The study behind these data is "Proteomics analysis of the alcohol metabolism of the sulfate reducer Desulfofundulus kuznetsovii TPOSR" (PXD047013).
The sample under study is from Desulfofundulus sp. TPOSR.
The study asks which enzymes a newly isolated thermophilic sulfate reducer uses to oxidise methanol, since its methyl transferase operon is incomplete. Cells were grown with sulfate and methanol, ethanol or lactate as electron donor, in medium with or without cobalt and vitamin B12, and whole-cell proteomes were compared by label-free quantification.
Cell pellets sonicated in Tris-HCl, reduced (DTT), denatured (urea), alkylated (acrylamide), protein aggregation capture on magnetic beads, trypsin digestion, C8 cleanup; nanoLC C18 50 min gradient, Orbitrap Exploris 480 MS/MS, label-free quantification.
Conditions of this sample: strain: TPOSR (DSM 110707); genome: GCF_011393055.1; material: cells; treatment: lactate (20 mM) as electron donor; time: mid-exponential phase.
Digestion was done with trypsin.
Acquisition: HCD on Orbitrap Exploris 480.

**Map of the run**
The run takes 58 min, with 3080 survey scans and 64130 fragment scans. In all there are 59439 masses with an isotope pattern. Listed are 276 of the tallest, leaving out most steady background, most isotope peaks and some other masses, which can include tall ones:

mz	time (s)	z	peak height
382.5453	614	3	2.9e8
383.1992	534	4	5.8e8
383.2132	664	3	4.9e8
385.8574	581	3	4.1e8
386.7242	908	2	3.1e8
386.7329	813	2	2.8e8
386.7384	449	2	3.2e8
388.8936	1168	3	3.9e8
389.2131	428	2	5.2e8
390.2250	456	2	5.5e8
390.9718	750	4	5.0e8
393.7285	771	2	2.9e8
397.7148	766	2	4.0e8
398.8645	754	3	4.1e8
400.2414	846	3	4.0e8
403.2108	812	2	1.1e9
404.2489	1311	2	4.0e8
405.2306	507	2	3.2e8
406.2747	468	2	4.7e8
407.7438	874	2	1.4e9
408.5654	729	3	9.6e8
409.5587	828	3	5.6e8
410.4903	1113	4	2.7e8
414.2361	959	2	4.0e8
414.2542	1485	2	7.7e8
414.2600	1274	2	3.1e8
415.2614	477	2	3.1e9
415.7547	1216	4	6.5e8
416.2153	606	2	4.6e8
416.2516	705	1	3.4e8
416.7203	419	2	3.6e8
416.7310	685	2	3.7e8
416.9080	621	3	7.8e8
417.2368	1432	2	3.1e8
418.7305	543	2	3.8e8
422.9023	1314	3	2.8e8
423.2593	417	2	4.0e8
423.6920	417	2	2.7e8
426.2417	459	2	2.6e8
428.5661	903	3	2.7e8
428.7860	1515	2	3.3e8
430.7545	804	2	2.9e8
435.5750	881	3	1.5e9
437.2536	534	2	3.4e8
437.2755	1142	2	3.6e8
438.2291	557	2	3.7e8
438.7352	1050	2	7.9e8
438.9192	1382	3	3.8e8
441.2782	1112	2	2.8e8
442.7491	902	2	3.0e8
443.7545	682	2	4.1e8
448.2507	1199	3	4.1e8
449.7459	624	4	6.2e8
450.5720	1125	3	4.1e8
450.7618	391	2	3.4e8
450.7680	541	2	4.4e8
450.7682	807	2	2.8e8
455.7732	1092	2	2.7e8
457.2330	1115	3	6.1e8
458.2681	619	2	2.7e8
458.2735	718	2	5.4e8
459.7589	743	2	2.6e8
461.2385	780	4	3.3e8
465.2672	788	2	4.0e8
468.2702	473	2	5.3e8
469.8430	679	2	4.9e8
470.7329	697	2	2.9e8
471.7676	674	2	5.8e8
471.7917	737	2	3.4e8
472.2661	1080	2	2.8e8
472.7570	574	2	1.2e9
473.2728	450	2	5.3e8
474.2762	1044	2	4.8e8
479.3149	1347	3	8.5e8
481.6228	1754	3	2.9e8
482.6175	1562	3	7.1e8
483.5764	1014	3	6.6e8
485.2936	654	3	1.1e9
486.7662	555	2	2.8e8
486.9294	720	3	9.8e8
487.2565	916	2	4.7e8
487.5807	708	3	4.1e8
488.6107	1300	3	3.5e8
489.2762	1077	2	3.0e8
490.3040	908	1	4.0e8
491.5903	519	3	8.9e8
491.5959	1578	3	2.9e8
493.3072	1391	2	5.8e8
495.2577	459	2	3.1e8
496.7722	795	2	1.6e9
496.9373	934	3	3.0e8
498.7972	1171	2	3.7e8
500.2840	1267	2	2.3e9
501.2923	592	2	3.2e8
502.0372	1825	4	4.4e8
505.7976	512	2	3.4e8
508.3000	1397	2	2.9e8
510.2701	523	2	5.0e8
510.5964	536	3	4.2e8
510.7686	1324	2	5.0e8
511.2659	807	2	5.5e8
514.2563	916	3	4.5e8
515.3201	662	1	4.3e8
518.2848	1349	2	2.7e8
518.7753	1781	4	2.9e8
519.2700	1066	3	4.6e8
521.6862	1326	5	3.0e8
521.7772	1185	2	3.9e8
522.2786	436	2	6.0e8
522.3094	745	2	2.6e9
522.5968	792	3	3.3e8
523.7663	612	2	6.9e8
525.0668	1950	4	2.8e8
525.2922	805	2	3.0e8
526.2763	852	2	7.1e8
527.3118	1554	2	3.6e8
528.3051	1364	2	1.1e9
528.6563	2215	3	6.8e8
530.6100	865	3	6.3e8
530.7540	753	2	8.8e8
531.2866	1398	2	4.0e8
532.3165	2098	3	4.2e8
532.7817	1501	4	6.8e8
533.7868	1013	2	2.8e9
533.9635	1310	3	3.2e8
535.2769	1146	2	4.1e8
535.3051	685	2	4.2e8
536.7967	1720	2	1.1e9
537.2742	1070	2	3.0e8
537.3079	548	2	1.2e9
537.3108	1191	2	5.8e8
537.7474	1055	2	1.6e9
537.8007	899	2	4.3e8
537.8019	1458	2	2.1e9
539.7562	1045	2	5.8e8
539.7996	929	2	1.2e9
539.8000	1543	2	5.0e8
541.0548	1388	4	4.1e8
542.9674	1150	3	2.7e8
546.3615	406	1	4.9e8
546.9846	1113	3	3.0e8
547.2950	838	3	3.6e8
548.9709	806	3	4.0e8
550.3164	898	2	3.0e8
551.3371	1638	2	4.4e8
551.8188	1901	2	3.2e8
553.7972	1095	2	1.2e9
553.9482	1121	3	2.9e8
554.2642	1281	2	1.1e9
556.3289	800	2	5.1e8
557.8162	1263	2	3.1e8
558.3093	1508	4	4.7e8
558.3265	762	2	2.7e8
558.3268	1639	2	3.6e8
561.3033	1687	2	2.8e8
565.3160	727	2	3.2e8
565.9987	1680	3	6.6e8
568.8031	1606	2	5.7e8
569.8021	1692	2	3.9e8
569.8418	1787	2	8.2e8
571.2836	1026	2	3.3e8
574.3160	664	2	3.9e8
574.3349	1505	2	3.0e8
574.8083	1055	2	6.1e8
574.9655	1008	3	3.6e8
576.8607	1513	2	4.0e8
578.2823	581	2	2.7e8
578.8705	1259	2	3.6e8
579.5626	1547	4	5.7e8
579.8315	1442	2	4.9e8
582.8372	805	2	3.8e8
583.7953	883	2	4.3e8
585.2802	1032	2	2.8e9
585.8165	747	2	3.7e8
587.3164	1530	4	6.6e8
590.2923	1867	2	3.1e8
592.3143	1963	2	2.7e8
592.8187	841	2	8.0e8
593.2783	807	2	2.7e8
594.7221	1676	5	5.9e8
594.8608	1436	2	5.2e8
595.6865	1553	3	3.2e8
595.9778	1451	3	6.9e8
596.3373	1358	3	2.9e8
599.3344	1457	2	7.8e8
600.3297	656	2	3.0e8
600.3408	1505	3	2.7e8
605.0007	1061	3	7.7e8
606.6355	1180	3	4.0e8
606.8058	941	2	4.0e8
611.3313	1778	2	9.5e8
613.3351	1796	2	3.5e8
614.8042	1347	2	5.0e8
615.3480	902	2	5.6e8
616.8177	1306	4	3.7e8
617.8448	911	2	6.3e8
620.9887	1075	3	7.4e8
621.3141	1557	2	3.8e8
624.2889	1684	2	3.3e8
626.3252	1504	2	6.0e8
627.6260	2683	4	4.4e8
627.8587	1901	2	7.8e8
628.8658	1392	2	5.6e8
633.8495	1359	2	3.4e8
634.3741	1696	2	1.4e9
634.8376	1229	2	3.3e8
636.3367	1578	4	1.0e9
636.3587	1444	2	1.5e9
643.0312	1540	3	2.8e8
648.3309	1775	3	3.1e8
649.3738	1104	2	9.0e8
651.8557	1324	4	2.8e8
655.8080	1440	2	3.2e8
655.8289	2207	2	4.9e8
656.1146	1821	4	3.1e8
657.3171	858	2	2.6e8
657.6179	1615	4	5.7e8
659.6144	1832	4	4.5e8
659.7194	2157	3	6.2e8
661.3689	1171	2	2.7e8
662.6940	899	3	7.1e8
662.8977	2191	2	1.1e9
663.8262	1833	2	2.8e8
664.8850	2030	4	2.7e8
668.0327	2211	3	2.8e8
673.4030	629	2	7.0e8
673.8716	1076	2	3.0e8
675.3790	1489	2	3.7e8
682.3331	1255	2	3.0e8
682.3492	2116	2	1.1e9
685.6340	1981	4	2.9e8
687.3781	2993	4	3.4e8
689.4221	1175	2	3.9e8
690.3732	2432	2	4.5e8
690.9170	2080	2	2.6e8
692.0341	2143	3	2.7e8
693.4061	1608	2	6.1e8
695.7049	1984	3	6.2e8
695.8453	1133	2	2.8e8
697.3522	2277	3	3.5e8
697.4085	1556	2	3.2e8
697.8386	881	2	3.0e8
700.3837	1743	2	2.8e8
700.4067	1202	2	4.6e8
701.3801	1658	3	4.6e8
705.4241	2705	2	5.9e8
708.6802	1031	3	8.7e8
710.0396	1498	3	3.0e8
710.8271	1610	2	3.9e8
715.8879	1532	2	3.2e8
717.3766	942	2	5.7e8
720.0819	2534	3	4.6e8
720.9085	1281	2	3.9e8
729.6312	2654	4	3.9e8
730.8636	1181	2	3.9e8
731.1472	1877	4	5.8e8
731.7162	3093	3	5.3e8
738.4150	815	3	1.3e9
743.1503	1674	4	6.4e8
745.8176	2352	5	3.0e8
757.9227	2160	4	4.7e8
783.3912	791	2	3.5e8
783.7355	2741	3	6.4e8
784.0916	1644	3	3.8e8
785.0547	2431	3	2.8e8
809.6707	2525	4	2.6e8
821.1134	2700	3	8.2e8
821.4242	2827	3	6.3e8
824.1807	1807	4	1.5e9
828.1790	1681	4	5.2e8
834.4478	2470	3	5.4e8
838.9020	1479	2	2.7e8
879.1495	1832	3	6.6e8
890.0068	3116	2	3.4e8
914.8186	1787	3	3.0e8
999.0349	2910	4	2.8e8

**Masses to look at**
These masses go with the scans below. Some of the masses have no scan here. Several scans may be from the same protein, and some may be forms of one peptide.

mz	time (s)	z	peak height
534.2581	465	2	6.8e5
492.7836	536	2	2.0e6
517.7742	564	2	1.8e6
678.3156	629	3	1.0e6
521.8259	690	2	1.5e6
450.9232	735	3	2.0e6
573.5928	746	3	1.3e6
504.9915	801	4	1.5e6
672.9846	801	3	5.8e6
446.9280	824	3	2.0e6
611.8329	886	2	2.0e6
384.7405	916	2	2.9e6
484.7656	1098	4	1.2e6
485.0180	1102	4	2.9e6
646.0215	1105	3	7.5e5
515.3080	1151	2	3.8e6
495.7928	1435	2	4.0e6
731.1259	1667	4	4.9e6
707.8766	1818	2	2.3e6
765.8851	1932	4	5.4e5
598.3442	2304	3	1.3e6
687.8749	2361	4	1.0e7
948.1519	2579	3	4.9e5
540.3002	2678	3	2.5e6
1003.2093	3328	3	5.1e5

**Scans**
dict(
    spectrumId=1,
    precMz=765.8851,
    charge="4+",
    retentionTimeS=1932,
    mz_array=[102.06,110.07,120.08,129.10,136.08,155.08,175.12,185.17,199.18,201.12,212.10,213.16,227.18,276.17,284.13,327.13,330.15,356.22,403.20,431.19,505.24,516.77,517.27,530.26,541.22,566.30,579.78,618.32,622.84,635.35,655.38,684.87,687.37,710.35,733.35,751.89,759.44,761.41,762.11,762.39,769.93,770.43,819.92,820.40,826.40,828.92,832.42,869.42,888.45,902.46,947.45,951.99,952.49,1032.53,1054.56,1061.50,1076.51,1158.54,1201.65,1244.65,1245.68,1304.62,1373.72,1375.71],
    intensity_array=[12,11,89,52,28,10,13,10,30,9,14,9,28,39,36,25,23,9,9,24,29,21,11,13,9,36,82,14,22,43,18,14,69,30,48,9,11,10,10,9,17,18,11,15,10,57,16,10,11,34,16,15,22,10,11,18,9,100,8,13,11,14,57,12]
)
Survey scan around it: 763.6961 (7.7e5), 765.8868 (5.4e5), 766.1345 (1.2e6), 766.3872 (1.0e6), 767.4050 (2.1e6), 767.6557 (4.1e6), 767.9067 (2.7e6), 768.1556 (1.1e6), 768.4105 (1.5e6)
Candidates, best first:
* EGRHPVVEQVLEPGEFVPNDVDLGGDTR (0.99)
Protein: DNA mismatch repair protein MutS (mutS, A0A1M6BMV7, Desulfofundulus thermosubterraneus)
Peak identities:
102.06 a1
110.07 Imm-H
120.08 Imm-F
155.08 PG internal
175.12 y1
185.17 VL-28 internal
212.10 PN internal
213.16 VL internal
276.17 y2
284.13 EPG internal
327.13 PND internal
431.19 y4-17
505.24 y5
516.77 b9^2
530.26 PGEFV internal
541.22 PNDVD internal
566.30 b10^2
579.78 y11^2
618.32 y6
622.84 b11^2
687.37 b12^2
733.35 y7
819.92 b15-18^2
820.40 b15-17^2
828.92 b15^2
832.42 y8
902.46 b16^2
947.45 y9
951.99 b17^2
952.49 b17^2 isotope
1032.53 b9
1061.50 y10
1158.54 y11
1244.65 b11
1373.72 b12

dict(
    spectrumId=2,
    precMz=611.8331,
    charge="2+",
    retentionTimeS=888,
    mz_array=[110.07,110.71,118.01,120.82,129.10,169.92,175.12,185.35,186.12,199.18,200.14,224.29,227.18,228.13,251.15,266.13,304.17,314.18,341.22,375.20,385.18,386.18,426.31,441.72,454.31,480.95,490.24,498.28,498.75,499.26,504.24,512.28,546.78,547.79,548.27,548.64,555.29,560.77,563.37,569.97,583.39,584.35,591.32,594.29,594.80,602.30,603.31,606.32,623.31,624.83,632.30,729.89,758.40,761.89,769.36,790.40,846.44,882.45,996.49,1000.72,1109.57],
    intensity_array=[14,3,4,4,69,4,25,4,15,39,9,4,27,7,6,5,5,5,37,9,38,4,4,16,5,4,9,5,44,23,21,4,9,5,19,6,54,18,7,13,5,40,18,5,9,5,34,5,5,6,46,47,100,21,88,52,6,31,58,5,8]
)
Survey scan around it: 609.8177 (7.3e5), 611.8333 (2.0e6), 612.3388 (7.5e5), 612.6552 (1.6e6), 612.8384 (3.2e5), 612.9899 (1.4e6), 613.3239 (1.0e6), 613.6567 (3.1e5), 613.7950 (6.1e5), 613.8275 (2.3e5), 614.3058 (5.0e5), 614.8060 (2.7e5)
Candidates, best first:
* ILNLHQEAER (0.99)
Protein: DNA-binding transcriptional regulator, LysR family (SAMN02745219_01473, A0A1M6FHP0, Desulfofundulus thermosubterraneus)
Peak identities:
110.07 Imm-H
175.12 y1
199.18 a2
200.14 LN-28 internal
227.18 b2
228.13 LN internal
251.15 LH internal
266.13 HQ internal
304.17 y2
341.22 b3
375.20 y3
385.18 y6^2
426.31 a4
441.72 y7^2
454.31 b4
490.24 y8-17^2
498.75 y8^2
504.24 y4
546.78 y9-17^2
555.29 y9^2
603.31 prec-17^2
632.30 y5
769.36 y6
882.45 y7
996.49 y8
1109.57 y9

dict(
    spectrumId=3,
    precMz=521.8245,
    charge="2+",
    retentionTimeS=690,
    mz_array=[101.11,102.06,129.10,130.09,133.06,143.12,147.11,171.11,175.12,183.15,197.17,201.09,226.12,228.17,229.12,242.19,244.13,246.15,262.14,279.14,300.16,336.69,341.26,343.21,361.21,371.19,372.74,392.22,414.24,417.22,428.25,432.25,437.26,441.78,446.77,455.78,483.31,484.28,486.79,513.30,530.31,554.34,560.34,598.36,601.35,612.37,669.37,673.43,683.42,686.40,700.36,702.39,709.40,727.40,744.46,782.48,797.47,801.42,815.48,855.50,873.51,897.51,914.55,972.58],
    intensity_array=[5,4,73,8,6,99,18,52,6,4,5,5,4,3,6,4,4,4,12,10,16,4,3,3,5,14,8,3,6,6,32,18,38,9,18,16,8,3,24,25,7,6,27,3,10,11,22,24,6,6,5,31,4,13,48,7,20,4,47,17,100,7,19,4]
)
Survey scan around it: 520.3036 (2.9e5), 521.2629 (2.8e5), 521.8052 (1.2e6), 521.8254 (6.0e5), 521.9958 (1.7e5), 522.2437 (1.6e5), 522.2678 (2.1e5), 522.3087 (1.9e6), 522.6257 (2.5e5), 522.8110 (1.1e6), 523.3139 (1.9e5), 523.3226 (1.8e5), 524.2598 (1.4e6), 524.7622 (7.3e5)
Candidates, best first:
* KVITAIGGQR (0.99)
Protein: Type IV pilus assembly protein PilM (SAMN02745219_01734, A0A1M6GH21, Desulfofundulus thermosubterraneus)
Peak identities:
101.11 a1
175.12 y1
228.17 b2
341.26 b3
417.22 y4
530.31 y5
601.35 y6
702.39 y7
797.47 y8-18
815.48 y8
914.55 y9

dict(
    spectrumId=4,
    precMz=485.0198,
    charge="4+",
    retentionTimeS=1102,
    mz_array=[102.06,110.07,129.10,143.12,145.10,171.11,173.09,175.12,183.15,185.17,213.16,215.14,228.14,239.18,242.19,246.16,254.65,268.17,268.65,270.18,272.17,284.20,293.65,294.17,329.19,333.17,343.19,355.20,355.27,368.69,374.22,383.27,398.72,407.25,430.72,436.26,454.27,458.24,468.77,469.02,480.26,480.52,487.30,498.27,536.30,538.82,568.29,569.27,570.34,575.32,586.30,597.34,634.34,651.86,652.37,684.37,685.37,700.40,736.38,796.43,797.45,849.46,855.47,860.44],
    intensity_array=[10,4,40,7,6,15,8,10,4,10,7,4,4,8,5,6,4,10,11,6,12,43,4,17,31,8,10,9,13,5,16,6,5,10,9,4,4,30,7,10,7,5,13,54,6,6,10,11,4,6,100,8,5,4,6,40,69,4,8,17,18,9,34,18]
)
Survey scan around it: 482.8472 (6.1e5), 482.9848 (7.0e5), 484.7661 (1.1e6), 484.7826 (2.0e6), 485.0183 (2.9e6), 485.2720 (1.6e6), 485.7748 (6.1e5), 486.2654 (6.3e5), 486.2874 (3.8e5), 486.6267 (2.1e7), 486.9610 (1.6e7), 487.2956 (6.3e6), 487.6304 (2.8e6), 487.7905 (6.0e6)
Candidates, best first:
* RHLEEALKVPEM(ox)IQAR via the M+1 peak (0.99)
Protein: Tetratricopeptide repeat-containing protein (SAMN02745219_01555, A0A1M6FUH9, Desulfofundulus thermosubterraneus)
Peak identities:
102.06 Imm-E
110.07 Imm-H
175.12 y1
246.16 y2
268.65 b4^2
294.17 b2
333.17 b5^2
368.69 b6^2
374.22 y3
398.72 y7-64^2
407.25 b3
430.72 y7^2
468.77 prec-64^4
469.02 prec-64^4 isotope
480.26 y8^2
480.52 prec-17^4
487.30 y4
536.30 b4
538.82 b9^2
570.34 y5-64
634.34 y5
651.86 b11^2
736.38 b6
796.43 y7-64
849.46 b7
860.44 y7

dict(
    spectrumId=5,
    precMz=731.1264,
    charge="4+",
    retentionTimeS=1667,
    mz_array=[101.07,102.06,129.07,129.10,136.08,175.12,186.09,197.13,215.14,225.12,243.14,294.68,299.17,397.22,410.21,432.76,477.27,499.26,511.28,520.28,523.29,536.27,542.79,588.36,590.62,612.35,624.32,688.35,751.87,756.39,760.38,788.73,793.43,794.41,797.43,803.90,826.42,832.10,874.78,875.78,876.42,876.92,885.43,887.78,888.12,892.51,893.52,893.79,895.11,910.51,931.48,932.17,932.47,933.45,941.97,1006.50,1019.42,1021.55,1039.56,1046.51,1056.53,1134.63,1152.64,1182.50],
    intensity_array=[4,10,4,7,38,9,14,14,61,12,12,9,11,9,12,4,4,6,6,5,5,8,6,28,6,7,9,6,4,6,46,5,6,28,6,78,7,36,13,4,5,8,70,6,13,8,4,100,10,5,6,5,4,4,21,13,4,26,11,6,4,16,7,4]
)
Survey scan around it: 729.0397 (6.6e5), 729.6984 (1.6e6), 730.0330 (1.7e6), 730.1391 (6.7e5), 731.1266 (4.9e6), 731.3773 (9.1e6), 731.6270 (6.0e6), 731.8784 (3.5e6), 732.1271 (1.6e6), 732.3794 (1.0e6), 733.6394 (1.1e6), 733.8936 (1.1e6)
Candidates, best first:
* ELGQLNRVEIYSAGQYM(ox)HLDGVTRR (0.99)
Protein: DNA mismatch repair protein MutS (mutS, A0A1M6BMV7, Desulfofundulus thermosubterraneus)
Peak identities:
101.07 Imm-Q
102.06 a1
129.07 AG internal
136.08 Imm-Y
175.12 y1
186.09 GQ internal
215.14 a2
225.12 b2-18
243.14 b2
294.68 y5^2
299.17 LGQ internal
397.22 b7-18^2
410.21 b4-18
477.27 y8^2
499.26 NRVE internal
511.28 b9-18^2
520.28 b9^2
523.29 b5-18
536.27 y14^3
588.36 y5
590.62 y15^3
751.87 y13-17^2
756.39 y19^3
760.38 y13^2
793.43 b7-18
794.41 y20^3
803.90 y14^2
832.10 y21^3
874.78 y22^3
876.42 y15-18^2
876.92 y15-17^2
885.43 y15^2
892.51 b8-18
893.79 y23^3
910.51 b8
931.48 y24^3
933.45 y16-17^2
941.97 y16^2
1006.50 y17^2
1021.55 b9-18
1039.56 b9
1134.63 b10-18
1152.64 b10

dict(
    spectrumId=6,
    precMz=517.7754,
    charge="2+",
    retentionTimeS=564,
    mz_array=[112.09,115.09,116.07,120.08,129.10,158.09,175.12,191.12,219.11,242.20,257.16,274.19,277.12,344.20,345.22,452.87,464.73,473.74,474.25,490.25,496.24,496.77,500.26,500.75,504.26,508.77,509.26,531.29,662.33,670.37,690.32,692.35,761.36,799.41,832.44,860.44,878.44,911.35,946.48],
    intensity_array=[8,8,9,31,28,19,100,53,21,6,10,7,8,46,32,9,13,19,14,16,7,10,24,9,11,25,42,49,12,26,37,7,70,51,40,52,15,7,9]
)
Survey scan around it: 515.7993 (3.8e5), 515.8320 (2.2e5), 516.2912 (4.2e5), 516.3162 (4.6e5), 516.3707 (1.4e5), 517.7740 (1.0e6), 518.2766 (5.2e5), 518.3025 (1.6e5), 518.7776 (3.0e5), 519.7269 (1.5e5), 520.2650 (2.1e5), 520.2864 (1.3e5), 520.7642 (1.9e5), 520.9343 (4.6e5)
Candidates, best first:
* AFERGEAVR (0.99)
Protein: DNA mismatch repair protein MutS (mutS, A0A1M6BMV7, Desulfofundulus thermosubterraneus)
Peak identities:
112.09 Imm-R-17
120.08 Imm-F
158.09 y1-17
175.12 y1
191.12 a2
219.11 b2
257.16 y2-17
274.19 y2
277.12 FE internal
344.20 y6^2
345.22 y3
473.74 y8-17^2
490.25 FERG internal
504.26 b4
508.77 prec-18^2
509.26 prec-17^2
531.29 y5
662.33 a6
670.37 y6-17
690.32 b6
761.36 b7
799.41 y7-17
832.44 a8
860.44 b8
946.48 y8-17

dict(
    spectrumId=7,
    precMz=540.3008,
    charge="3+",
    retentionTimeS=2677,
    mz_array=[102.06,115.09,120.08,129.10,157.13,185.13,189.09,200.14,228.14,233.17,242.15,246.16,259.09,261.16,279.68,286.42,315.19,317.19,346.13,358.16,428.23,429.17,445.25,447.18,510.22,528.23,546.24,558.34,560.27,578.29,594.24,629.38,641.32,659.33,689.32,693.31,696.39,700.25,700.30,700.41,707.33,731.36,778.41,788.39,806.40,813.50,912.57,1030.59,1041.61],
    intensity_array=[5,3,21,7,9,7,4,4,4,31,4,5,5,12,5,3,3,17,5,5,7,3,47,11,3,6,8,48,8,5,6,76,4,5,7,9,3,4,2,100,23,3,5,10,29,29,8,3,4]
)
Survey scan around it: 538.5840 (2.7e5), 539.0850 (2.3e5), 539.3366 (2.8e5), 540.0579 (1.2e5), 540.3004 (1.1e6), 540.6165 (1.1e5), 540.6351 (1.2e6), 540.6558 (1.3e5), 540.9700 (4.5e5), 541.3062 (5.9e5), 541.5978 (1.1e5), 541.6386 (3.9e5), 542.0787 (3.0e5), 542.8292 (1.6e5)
Candidates, best first:
* FITSEEVIAALQARA (0.99)
Protein: DNA-binding transcriptional regulator, LysR family (SAMN02745219_01473, A0A1M6FHP0, Desulfofundulus thermosubterraneus)
Peak identities:
102.06 Imm-E
120.08 Imm-F
157.13 IA-28 internal
185.13 IA internal
189.09 TS internal
233.17 a2
242.15 LQ internal
246.16 y2
259.09 EE internal
261.16 b2
279.68 y5^2
315.19 y6^2
317.19 y3
346.13 SEE internal
358.16 EEV internal
428.23 y4-17
445.25 y4
447.18 TSEE internal
558.34 y5
560.27 b5-18
578.29 b5
629.38 y6
689.32 b6-18
700.41 y7
707.33 b6
788.39 b7-18
806.40 b7
813.50 y8
912.57 y9
1041.61 y10

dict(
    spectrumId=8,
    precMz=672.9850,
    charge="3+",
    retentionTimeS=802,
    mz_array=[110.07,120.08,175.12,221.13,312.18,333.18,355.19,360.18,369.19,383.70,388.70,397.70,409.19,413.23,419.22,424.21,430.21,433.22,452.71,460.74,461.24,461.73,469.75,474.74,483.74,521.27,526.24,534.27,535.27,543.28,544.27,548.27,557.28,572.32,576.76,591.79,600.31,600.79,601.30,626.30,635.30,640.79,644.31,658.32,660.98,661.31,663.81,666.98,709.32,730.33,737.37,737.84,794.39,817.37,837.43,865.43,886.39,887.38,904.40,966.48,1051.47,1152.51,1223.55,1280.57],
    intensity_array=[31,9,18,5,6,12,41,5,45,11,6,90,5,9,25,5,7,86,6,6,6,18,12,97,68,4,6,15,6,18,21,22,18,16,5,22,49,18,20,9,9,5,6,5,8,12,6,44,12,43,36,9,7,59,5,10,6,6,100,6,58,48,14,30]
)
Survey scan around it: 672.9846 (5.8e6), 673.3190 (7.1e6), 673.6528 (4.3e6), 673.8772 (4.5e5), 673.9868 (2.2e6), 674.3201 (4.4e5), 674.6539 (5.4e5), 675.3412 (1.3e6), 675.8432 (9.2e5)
Candidates, best first:
* TGRDGIHGATFSSGEMTHR (0.99)
Protein: Phosphoribosylformylglycinamidine synthase subunit PurL (purL, A0A1M6J4M5, Desulfofundulus thermosubterraneus)
Peak identities:
110.07 Imm-H
120.08 Imm-F
175.12 y1
312.18 y2
360.18 b7-18^2
369.19 b7^2
388.70 b8-18^2
397.70 b8^2
409.19 y7^2
413.23 y3
424.21 b9-18^2
430.21 b4
433.22 b9^2
474.74 b10-18^2
483.74 b10^2
526.24 y9^2
544.27 y4
548.27 b11-18^2
557.28 b11^2
572.32 a6
576.76 y10^2
591.79 b12-18^2
600.31 b6
600.79 b12^2
635.30 b13-18^2
640.79 y12^2
644.31 b13^2
663.81 b14-18^2
666.98 prec-18^3
709.32 y13^2
730.33 y6
737.37 b7
794.39 b8
817.37 y7
837.43 a9
865.43 b9
886.39 y8-18
887.38 y8-17
904.40 y8
966.48 b10
1051.47 y9
1152.51 y10
1223.55 y11
1280.57 y12

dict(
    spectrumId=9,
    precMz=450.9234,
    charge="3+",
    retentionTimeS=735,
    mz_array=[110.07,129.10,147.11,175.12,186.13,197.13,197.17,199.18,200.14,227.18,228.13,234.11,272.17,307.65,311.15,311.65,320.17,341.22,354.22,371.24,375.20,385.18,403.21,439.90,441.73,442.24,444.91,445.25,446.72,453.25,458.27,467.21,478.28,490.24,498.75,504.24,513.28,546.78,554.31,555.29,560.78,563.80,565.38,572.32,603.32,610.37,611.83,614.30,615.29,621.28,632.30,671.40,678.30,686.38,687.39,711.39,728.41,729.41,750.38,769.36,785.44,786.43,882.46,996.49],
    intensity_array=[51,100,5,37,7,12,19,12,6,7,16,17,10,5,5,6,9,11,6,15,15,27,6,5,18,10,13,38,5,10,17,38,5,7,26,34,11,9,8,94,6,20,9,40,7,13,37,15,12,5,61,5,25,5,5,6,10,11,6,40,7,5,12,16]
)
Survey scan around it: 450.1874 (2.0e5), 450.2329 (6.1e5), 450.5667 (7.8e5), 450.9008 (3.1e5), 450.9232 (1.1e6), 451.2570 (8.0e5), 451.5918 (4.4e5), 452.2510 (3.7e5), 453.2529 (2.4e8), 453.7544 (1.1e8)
Compared with scan 2, the neutral mass is about 128.10 Da heavier. Recurring here: scan 2's y5, y6, y6^2, y7, y7^2, y8, y8^2 and y9^2.
Candidates, best first:
* KILNLHQEAER (0.99)
Protein: DNA-binding transcriptional regulator, LysR family (SAMN02745219_01473, A0A1M6FHP0, Desulfofundulus thermosubterraneus)
Peak identities:
110.07 Imm-H
175.12 y1
199.18 IL-28 internal
200.14 LN-28 internal
227.18 IL internal
228.13 LN internal
307.65 y5-18^2
341.22 ILN internal
375.20 y3
385.18 y6^2
441.73 y7^2
444.91 prec-18^3
445.25 prec-17^3
478.28 LNLH internal
490.24 y8-17^2
498.75 y8^2
504.24 y4
546.78 y9-17^2
555.29 y9^2
565.38 b5-17
603.32 y10-17^2
611.83 y10^2
614.30 y5-18
632.30 y5
769.36 y6
882.46 y7
996.49 y8
Likely also present: RYM(ox)PGGVNSPVR, charge 3, m/z 450.23; its peaks: b2 320.17, y3 371.24, y4 458.27, b3 467.21, y5 572.32, b5 621.28, b6 678.30, y7 728.41

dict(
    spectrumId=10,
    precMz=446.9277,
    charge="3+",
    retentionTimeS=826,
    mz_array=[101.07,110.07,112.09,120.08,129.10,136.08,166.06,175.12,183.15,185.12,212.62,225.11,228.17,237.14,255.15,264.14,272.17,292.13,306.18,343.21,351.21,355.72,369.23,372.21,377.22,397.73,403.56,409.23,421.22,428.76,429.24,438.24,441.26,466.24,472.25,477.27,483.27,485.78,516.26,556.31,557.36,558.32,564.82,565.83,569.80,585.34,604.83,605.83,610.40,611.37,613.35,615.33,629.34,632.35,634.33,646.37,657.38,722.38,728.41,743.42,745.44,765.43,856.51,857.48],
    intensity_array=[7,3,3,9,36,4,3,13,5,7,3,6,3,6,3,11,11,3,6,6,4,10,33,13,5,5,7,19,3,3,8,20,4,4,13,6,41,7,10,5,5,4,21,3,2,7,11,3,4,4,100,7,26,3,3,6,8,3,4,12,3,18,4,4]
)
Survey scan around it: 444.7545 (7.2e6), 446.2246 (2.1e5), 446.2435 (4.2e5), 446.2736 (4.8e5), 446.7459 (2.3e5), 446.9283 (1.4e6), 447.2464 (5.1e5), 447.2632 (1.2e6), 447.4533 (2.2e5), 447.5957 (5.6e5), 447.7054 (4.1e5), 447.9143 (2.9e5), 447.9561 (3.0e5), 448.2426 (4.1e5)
Candidates, best first:
* LPFRDVKNPPR (0.99)
Protein: Type IV pilus assembly protein PilM (SAMN02745219_01734, A0A1M6GH21, Desulfofundulus thermosubterraneus)
Peak identities:
112.09 Imm-R-17
120.08 Imm-F
175.12 y1
183.15 a2
185.12 y3^2
228.17 VK internal
255.15 y2-17
272.17 y2
306.18 y5^2
351.21 y3-18
355.72 y6^2
369.23 y3
409.23 y10^3
428.76 b7^2
441.26 prec-17^3
466.24 y4-17
483.27 y4
485.78 b8^2
516.26 PFRD internal
556.31 y9-17^2
564.82 y9^2
604.83 y10-17^2
611.37 y5
613.35 y10^2
615.33 PFRDV internal
629.34 b5
728.41 b6
743.42 PFRDVK internal
856.51 b7

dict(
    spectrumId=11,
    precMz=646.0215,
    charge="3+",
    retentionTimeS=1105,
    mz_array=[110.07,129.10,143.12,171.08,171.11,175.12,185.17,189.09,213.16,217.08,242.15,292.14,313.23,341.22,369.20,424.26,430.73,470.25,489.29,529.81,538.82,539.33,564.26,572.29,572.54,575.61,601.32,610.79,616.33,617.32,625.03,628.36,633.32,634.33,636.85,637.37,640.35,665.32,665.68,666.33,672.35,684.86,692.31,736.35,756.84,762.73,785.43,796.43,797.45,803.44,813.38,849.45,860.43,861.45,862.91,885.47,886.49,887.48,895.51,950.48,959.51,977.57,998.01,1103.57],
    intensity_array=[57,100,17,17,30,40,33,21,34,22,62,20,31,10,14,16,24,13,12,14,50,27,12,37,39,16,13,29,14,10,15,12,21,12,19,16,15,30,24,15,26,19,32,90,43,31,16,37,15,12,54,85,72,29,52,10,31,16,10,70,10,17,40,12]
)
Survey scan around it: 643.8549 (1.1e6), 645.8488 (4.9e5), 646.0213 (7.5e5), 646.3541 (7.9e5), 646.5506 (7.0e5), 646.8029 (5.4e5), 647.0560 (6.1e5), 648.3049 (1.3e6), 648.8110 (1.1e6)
Candidates, best first:
* RHLEEALKVPEM(ox)IQAR (0.90)
Protein: Tetratricopeptide repeat-containing protein (SAMN02745219_01555, A0A1M6FUH9, Desulfofundulus thermosubterraneus)
Peak identities:
110.07 Imm-H
175.12 y1
430.73 y7^2
489.29 b8^2
529.81 b9-18^2
538.82 b9^2
617.32 y5-17
634.33 y5
640.35 prec-17^3
796.43 y7-64
849.45 b7
860.43 y7
895.51 y8-64
959.51 y8
977.57 b8

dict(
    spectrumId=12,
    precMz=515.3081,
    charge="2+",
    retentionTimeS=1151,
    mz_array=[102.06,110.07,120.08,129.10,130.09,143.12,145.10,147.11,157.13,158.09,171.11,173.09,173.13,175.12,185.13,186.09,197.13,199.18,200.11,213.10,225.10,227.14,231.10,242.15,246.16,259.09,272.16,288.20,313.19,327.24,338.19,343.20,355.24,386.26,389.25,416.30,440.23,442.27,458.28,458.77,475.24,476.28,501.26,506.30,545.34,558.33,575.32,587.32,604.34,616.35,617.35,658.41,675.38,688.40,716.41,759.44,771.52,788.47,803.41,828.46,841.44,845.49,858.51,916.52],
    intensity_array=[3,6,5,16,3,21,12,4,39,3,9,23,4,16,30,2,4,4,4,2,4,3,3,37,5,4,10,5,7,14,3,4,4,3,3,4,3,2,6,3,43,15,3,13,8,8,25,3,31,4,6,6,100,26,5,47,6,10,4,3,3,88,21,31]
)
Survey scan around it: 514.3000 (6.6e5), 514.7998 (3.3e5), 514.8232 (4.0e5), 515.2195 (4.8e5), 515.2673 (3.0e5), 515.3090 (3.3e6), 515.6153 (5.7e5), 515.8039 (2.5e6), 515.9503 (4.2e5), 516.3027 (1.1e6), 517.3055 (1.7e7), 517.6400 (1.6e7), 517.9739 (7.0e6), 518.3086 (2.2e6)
Candidates, best first:
* LAGIAQSTLR (0.99)
Protein: Helix-turn-helix domain-containing protein (GFC01_15400, A0A6N7IVM0, Desulfofundulus thermobenzoicus)
Peak identities:
143.12 GI-28 internal
157.13 a2
158.09 y1-17
171.11 GI internal
175.12 y1
185.13 b2
200.11 AQ internal
242.15 b3
288.20 y2
313.19 IAQ internal
327.24 a4
355.24 b4
389.25 y3
506.30 prec-18^2
587.32 y5-17
604.34 y5
675.38 y6
788.47 y7
828.46 y8-17
845.49 y8
916.52 y9

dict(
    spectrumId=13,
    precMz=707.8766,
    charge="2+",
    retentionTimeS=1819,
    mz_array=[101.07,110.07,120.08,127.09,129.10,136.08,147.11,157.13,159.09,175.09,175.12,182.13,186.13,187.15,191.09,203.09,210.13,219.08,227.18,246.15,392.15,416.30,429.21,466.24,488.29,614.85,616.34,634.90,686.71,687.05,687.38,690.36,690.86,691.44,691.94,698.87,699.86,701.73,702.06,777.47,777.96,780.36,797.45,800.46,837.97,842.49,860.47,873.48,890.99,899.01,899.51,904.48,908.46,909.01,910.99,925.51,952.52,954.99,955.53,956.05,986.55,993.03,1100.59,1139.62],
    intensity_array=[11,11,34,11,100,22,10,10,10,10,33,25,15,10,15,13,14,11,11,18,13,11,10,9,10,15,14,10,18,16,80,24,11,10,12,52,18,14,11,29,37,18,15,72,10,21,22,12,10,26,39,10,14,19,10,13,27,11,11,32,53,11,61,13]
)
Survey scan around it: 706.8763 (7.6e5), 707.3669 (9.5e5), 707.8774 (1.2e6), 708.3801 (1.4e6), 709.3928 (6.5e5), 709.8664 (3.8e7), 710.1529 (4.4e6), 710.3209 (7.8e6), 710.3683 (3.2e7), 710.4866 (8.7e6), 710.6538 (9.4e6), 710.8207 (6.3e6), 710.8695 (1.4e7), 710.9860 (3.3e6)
Candidates, best first:
* EGKNWLAQLEAR (0.99)
Protein: DNA mismatch repair protein MutS (mutS, A0A1M6BMV7, Desulfofundulus thermosubterraneus)
Peak identities:
101.07 Imm-Q
159.09 Imm-W
175.12 y1
246.15 y2
429.21 b4
488.29 y4
614.85 y10^2
616.34 y5
687.38 y6
698.87 prec-18^2
800.46 y7
986.55 y8
1100.59 y9

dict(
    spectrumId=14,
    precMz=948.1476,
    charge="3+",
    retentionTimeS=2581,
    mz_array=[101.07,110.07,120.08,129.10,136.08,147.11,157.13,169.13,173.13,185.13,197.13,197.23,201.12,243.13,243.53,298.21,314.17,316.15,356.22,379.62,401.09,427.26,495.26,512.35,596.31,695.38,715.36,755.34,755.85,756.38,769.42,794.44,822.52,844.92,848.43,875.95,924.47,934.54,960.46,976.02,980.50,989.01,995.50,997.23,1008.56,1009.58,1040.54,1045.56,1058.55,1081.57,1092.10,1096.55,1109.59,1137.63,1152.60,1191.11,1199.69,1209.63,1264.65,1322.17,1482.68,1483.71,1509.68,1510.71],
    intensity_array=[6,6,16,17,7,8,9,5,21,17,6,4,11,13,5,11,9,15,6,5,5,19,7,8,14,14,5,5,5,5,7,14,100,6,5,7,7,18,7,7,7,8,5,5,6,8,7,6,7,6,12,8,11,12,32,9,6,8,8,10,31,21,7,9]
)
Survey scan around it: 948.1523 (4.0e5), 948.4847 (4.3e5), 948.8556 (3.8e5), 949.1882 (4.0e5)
Candidates, best first:
* SLDFYQLQERDNPVETLVVTGGFSK (0.90)
Protein: Type IV pilus assembly protein PilM (SAMN02745219_01734, A0A1M6GH21, Desulfofundulus thermosubterraneus)
Peak identities:
101.07 Imm-Q
120.08 Imm-F
129.10 y1-18
136.08 Imm-Y
147.11 y1
173.13 a2
201.12 b2
316.15 b3
495.26 y5
596.31 y6
695.38 y7
755.34 b12^2
755.85 b12^2 isotope
794.44 y8
844.92 b14-17^2
924.47 y17^2
995.50 b8
1008.56 y10
1137.63 y11
1509.68 b12

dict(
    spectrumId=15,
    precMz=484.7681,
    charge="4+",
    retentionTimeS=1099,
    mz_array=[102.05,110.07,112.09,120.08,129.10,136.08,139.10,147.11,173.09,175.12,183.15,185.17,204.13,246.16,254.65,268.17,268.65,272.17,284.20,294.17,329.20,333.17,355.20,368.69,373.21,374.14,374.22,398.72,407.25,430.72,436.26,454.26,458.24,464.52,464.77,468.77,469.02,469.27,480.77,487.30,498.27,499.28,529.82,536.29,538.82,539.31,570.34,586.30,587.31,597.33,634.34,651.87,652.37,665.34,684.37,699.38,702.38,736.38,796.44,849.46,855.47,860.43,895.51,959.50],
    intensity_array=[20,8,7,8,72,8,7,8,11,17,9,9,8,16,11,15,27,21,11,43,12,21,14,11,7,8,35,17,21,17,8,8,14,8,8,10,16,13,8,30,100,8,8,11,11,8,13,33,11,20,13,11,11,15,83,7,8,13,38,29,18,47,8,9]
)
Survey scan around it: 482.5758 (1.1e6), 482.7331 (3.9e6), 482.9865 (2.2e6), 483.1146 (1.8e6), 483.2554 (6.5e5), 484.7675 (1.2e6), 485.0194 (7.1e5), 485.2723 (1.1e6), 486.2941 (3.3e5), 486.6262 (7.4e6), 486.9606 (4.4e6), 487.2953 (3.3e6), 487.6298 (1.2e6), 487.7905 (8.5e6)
The same neutral mass as scan 11, at another charge and at about the same time. Recurring here: scan 11's b7, b9^2, y1, y5, y7, y7^2 and y8.
Candidates, best first:
* RHLEEALKVPEM(ox)IQAR (0.99)
Protein: Tetratricopeptide repeat-containing protein (SAMN02745219_01555, A0A1M6FUH9, Desulfofundulus thermosubterraneus)
Peak identities:
102.05 Imm-E
110.07 Imm-H
112.09 Imm-R-17
175.12 y1
204.13 b3^2
246.16 y2
268.65 b4^2
294.17 b2
333.17 b5^2
368.69 b6^2
374.14 PEM(ox) internal
374.22 y3
398.72 y7-64^2
407.25 b3
430.72 y7^2
468.77 prec-64^4
469.02 prec-64^4 isotope
469.27 prec-64^4 2nd isotope
480.77 b8-17^2
487.30 y4
529.82 b9-18^2
536.29 b4
538.82 b9^2
570.34 y5-64
634.34 y5
651.87 b11^2
652.37 b11^2 isotope
665.34 b5
699.38 y6-64
736.38 b6
796.44 y7-64
849.46 b7
860.43 y7
895.51 y8-64
959.50 y8

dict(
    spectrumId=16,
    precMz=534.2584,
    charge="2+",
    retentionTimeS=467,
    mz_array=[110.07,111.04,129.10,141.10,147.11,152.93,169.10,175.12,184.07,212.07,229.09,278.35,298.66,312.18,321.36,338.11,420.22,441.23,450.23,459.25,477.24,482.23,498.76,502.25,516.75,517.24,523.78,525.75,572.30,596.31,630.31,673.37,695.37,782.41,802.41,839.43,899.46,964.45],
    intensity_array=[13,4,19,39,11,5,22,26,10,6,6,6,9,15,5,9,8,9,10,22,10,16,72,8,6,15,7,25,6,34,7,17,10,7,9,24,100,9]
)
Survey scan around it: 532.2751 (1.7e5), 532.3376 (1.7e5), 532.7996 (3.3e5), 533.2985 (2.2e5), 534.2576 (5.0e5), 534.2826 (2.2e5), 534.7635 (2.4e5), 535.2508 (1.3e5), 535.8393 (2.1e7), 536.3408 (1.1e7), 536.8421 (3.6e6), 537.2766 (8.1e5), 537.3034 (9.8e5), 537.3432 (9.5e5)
Candidates, best first:
* NNGSVHFHR (0.90)
Protein: Phosphoribosylformylglycinamidine synthase subunit PurL (purL, A0A1M6J4M5, Desulfofundulus thermosubterraneus)
Peak identities:
110.07 Imm-H
175.12 y1
212.07 b2-17
229.09 b2
298.66 y4^2
312.18 y2
420.22 y7^2
459.25 y3
477.24 y8^2
525.75 prec-17^2
596.31 y4
695.37 y5
782.41 y6
839.43 y7

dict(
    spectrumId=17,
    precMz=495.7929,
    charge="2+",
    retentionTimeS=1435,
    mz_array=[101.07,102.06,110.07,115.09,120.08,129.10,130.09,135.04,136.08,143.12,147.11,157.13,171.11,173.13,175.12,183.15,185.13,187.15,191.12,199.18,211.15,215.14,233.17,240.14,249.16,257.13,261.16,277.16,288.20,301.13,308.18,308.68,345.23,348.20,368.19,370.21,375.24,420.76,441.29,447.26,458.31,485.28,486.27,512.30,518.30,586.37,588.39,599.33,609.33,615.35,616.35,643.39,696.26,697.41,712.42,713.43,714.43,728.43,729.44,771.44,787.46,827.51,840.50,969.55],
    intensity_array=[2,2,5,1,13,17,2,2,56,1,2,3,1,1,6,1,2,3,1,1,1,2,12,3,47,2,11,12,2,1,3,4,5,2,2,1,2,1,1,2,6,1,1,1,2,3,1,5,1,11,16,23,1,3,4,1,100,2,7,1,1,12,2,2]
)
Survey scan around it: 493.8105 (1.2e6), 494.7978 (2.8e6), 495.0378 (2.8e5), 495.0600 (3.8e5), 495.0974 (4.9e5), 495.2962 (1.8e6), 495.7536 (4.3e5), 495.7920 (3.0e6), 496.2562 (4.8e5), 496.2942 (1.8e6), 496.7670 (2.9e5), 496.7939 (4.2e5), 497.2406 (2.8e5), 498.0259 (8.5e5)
Candidates, best first:
* YLAGQLGIR (0.99)
Protein: Type IV pilus assembly protein PilM (SAMN02745219_01734, A0A1M6GH21, Desulfofundulus thermosubterraneus)
Peak identities:
101.07 Imm-Q
136.08 Imm-Y
143.12 LG-28 internal
157.13 LA-28 internal
171.11 LG internal
175.12 y1
185.13 LA internal
249.16 a2
257.13 AGQ internal
277.16 b2
288.20 y2
345.23 y3
348.20 b3
370.21 LAGQ internal
441.29 y4-17
458.31 y4
586.37 y5
643.39 y6
714.43 y7
827.51 y8

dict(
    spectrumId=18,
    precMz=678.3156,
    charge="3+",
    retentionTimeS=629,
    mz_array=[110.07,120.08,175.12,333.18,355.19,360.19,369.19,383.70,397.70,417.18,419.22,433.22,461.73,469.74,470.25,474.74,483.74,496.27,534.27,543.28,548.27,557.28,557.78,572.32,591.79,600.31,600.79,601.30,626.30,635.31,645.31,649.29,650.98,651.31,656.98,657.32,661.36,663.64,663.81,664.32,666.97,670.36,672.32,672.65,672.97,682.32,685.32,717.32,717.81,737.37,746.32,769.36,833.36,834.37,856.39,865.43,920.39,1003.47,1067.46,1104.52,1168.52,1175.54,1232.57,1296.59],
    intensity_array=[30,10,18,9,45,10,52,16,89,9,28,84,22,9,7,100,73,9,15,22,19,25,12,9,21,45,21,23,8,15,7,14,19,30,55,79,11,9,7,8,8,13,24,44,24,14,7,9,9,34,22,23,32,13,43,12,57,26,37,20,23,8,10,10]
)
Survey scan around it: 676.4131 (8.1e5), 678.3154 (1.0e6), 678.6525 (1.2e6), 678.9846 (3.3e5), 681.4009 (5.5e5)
Against scan 8, this peptide measures about 15.99 Da heavier. Recurring here: scan 8's b7^2, b8^2, b9, b9^2, b10^2, b11^2, b12^2 and y1. Moved by the same mass, divided by the ion's charge: that scan's y6 to 746.32, y7 to 833.36, y7^2 to 417.18, y8 to 920.39, y9 to 1067.46.
Candidates, best first:
* TGRDGIHGATFSSGEM(ox)THR (0.99)
Protein: Phosphoribosylformylglycinamidine synthase subunit PurL (purL, A0A1M6J4M5, Desulfofundulus thermosubterraneus)
Peak identities:
110.07 Imm-H
120.08 Imm-F
175.12 y1
360.19 b7-18^2
369.19 b7^2
397.70 b8^2
417.18 y7^2
433.22 b9^2
474.74 b10-18^2
483.74 b10^2
496.27 y4-64
548.27 b11-18^2
557.28 b11^2
572.32 a6
591.79 b12-18^2
600.31 b6
600.79 b12^2
635.31 b13-18^2
656.98 prec-64^3
657.32 prec-64^3 isotope
663.81 b14-18^2
664.32 b14-18^2 isotope
672.32 prec-18^3
672.65 prec-17^3
685.32 y13-64^2
717.32 y13^2
717.81 y13^2 isotope
737.37 b7
746.32 y6
769.36 y7-64
833.36 y7
856.39 y8-64
865.43 b9
920.39 y8
1003.47 y9-64
1067.46 y9
1104.52 y10-64
1168.52 y10
1232.57 y12-64

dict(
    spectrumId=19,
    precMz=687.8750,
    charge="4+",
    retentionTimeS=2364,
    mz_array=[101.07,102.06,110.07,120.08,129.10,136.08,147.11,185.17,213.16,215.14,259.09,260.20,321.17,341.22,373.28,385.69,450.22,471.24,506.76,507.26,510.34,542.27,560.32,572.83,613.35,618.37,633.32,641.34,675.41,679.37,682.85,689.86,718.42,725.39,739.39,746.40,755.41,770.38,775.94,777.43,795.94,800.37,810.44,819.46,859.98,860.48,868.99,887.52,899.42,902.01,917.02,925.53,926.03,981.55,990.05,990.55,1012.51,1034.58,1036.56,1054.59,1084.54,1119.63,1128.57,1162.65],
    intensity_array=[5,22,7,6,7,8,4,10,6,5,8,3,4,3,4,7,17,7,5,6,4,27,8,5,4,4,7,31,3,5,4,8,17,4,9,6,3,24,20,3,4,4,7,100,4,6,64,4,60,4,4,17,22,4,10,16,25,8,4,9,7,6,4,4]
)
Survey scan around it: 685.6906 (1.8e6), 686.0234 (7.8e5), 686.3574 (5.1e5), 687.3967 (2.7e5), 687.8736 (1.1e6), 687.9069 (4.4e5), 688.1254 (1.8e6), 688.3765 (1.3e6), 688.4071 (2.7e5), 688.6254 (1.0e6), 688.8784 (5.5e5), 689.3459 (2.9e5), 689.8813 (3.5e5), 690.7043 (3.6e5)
Candidates, best first:
* ARQDAVEELVNDS(-h2o)LARQELQQLLK (0.15)
* ARQDAVEELVND(-h2o)SLARQELQQLLK (0.15)
* ARQDAVEELVNDSLARQE(-h2o)LQQLLK (0.10)
Localization is not certain.
Protein: DNA mismatch repair protein MutS (mutS, A0A1M6BMV7, Desulfofundulus thermosubterraneus), if the peptide is right
Peak identities, taking the likeliest candidate:
101.07 Imm-Q
102.06 Imm-E
129.10 y1-18
147.11 y1
185.17 LV-28 internal
213.16 LV internal
259.09 EE internal
260.20 y2
321.17 b6^2
373.28 y3
385.69 b7^2
450.22 b8^2
471.24 b4
506.76 b9^2
507.26 b9^2 isotope
542.27 b5
613.35 a6
641.34 b6
770.38 b7
810.44 y14-18^2
819.46 y14^2
859.98 y15-18^2
860.48 y15-17^2
868.99 y15^2
899.42 b8
917.02 y16-17^2
925.53 y16^2
926.03 y16^2 isotope
981.55 y17-17^2
990.05 y17^2
990.55 y17^2 isotope
1012.51 b9
1054.59 y18^2

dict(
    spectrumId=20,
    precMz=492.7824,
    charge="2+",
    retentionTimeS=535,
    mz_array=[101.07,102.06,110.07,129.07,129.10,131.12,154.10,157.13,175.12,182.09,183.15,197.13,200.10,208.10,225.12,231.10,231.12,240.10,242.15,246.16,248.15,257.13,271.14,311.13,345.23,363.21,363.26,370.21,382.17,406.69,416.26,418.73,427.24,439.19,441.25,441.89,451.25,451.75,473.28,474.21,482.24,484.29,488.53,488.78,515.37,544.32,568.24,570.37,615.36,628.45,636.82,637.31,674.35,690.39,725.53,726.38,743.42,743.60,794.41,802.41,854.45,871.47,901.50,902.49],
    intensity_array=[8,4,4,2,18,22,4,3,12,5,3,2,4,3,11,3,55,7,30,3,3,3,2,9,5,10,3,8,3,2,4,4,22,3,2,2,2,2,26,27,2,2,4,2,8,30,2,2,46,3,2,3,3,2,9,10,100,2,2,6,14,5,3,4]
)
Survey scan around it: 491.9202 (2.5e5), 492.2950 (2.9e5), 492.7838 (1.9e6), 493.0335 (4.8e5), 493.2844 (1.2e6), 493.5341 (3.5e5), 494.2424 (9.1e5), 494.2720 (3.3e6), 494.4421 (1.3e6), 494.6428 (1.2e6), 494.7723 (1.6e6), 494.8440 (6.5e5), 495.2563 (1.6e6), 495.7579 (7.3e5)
Candidates, best first:
* IQQAAGAVAR (0.90)
Protein: DNA mismatch repair protein MutS (mutS, A0A1M6BMV7, Desulfofundulus thermosubterraneus)
Peak identities:
101.07 Imm-Q
129.07 AG internal
175.12 y1
200.10 QA internal
225.12 b2-17
242.15 b2
246.16 y2
257.13 QQ internal
345.23 y3
370.21 b3
416.26 y4
441.25 b4
473.28 y5
544.32 y6
615.36 y7
726.38 y8-17
743.42 y8
854.45 y9-17
871.47 y9

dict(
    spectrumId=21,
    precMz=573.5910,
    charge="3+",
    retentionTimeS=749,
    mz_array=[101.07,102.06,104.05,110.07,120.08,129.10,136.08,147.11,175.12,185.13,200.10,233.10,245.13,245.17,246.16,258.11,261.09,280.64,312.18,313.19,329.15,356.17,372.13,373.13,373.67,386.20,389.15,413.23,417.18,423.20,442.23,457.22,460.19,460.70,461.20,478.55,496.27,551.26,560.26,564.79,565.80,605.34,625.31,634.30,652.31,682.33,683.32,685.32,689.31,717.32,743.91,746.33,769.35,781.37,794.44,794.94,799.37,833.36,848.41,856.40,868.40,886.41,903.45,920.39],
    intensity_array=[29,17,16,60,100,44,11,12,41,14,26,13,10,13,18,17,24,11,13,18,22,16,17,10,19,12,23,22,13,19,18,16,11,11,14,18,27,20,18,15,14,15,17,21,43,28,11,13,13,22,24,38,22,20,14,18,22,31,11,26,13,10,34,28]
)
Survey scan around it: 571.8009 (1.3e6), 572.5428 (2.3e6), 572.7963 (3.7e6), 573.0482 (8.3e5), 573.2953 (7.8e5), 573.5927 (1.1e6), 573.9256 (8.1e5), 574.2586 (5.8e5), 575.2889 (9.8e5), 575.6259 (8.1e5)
Against scan 18, the neutral mass is about 314.17 Da lighter. Shared peaks include scan 18's y1, y6, y7, y7^2, y8 and y13^2. Shifted by that mass: that scan's b7 to 423.20 (b4 here), b9 to 551.26 (b6 here).
Candidates, best first:
* DGIHGATFSSGEM(ox)THR (0.99)
Protein: Phosphoribosylformylglycinamidine synthase subunit PurL (purL, A0A1M6J4M5, Desulfofundulus thermosubterraneus)
Peak identities:
102.06 Imm-E
104.05 Imm-M
110.07 Imm-H
120.08 Imm-F
175.12 y1
280.64 y4^2
312.18 y2
373.67 y6^2
413.23 y3
417.18 y7^2
423.20 b4
460.70 y8^2
478.55 y13^3
496.27 y4-64
551.26 b6
560.26 y4
625.31 y5-64
634.30 b7-18
652.31 b7
682.33 y6-64
685.32 y13-64^2
689.31 y5
717.32 y13^2
746.33 y6
781.37 b8-18
799.37 b8
833.36 y7
856.40 y8-64
868.40 b9-18
886.41 b9
920.39 y8

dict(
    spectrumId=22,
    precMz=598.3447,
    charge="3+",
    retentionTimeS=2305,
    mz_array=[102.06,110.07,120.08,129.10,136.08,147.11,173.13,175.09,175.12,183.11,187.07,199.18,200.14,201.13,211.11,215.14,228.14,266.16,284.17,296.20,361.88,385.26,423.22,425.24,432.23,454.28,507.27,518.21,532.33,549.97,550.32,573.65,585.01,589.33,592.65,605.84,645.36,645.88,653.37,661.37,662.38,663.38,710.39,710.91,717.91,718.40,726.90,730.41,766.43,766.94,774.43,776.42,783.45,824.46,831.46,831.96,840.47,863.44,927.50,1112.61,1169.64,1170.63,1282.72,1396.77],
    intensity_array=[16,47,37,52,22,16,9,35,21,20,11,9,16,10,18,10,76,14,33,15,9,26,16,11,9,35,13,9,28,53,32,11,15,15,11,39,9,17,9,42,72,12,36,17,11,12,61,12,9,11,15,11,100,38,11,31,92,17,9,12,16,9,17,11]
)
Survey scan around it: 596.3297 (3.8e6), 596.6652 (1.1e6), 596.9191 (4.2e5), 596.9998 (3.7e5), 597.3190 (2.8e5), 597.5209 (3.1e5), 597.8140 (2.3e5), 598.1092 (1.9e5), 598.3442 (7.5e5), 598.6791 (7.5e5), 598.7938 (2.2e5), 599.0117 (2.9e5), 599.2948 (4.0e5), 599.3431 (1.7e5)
Candidates, best first:
* INLEIVTRVWDGIHK (0.99)
Protein: Phosphoribosylformylglycinamidine synthase subunit PurL (purL, A0A1M6J4M5, Desulfofundulus thermosubterraneus)
Peak identities:
102.06 Imm-E
110.07 Imm-H
129.10 y1-18
147.11 y1
173.13 VT-28 internal
183.11 VT-18 internal
200.14 a2
201.13 VT internal
211.11 b2-17
228.14 b2
266.16 y2-18
284.17 y2
454.28 y4
605.84 y10^2
653.37 y11-18^2
661.37 b11-18^2
662.38 y11^2
717.91 y12-18^2
718.40 y12-18^2 isotope
726.90 y12^2
766.43 b7-17
774.43 y13-18^2
783.45 b7
831.46 y14-18^2
831.96 y14-17^2
840.47 y14^2
1396.77 b12

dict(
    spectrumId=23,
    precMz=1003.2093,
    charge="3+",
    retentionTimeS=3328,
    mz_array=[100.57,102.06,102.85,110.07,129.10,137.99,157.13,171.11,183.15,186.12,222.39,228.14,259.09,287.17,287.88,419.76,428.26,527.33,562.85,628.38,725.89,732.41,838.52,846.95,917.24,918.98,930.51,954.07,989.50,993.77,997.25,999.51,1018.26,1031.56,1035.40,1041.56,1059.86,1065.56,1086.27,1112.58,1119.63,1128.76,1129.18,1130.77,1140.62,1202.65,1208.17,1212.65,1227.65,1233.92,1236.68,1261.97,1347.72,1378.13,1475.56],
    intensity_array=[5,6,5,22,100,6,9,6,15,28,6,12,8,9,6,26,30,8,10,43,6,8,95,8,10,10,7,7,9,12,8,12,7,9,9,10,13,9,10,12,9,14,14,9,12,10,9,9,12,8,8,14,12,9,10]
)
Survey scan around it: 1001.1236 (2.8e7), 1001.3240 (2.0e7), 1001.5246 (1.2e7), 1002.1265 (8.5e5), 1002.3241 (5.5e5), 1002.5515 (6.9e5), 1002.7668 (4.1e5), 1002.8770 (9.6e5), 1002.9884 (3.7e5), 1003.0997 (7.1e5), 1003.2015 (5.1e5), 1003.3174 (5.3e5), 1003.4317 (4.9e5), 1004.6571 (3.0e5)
Candidates, best first: unidentified

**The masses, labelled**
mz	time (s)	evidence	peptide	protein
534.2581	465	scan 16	NNGSVHFHR	purL
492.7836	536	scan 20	IQQAAGAVAR	mutS
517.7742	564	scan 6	AFERGEAVR	mutS
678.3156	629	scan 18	TGRDGIHGATFSSGEM(ox)THR	purL
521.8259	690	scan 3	KVITAIGGQR	Type IV pilus assembly protein PilM (A0A1M6GH21)
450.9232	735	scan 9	KILNLHQEAER	DNA-binding transcriptional regulator, LysR family (A0A1M6FHP0)
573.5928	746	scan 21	DGIHGATFSSGEM(ox)THR	purL
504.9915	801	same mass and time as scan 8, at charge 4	TGRDGIHGATFSSGEMTHR	purL
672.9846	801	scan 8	TGRDGIHGATFSSGEMTHR	purL
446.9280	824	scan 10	LPFRDVKNPPR	Type IV pilus assembly protein PilM (A0A1M6GH21)
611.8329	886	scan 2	ILNLHQEAER	DNA-binding transcriptional regulator, LysR family (A0A1M6FHP0)
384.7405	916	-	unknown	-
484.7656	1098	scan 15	RHLEEALKVPEM(ox)IQAR	Tetratricopeptide repeat-containing protein (A0A1M6FUH9)
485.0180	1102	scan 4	RHLEEALKVPEM(ox)IQAR via the M+1 peak	Tetratricopeptide repeat-containing protein (A0A1M6FUH9)
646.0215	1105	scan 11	RHLEEALKVPEM(ox)IQAR	Tetratricopeptide repeat-containing protein (A0A1M6FUH9)
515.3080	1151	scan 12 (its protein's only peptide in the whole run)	LAGIAQSTLR	Helix-turn-helix domain-containing protein (A0A6N7IVM0) (rests on one peptide)
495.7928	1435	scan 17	YLAGQLGIR	Type IV pilus assembly protein PilM (A0A1M6GH21)
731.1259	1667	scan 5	ELGQLNRVEIYSAGQYM(ox)HLDGVTRR	mutS
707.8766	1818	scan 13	EGKNWLAQLEAR	mutS
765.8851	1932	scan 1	EGRHPVVEQVLEPGEFVPNDVDLGGDTR	mutS
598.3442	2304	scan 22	INLEIVTRVWDGIHK	purL
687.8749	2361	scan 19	ARQDAVEELVNDS(-h2o)LARQELQQLLK (only a guess)	mutS, if the peptide is right
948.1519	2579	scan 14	SLDFYQLQERDNPVETLVVTGGFSK	Type IV pilus assembly protein PilM (A0A1M6GH21)
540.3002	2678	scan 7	FITSEEVIAALQARA	DNA-binding transcriptional regulator, LysR family (A0A1M6FHP0)
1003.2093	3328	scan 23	unknown	-

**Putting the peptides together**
- Scans 1, 5, 6, 13 and 20: 5 peptides of DNA mismatch repair protein MutS (mutS, A0A1M6BMV7, Desulfofundulus thermosubterraneus). These scans cover residues 201-209, 248-272, 443-454, 543-552 and 583-610 of its 868 residues. Scan 19 may belong here too.
- Scans 2, 7 and 9: 3 peptides of DNA-binding transcriptional regulator, LysR family (SAMN02745219_01473, A0A1M6FHP0, Desulfofundulus thermosubterraneus). These scans cover residues 70-80 and 288-302 of its 302 residues.
- Scans 3, 10, 14 and 17: 4 peptides of Type IV pilus assembly protein PilM (SAMN02745219_01734, A0A1M6GH21, Desulfofundulus thermosubterraneus). These scans cover residues 70-79, 278-302, 309-317 and 325-335 of its 354 residues.
- Scans 8, 16, 18, 21 and 22: 4 peptides of Phosphoribosylformylglycinamidine synthase subunit PurL (purL, A0A1M6J4M5, Desulfofundulus thermosubterraneus). These scans cover residues 366-374, 413-431 and 815-829 of its 957 residues.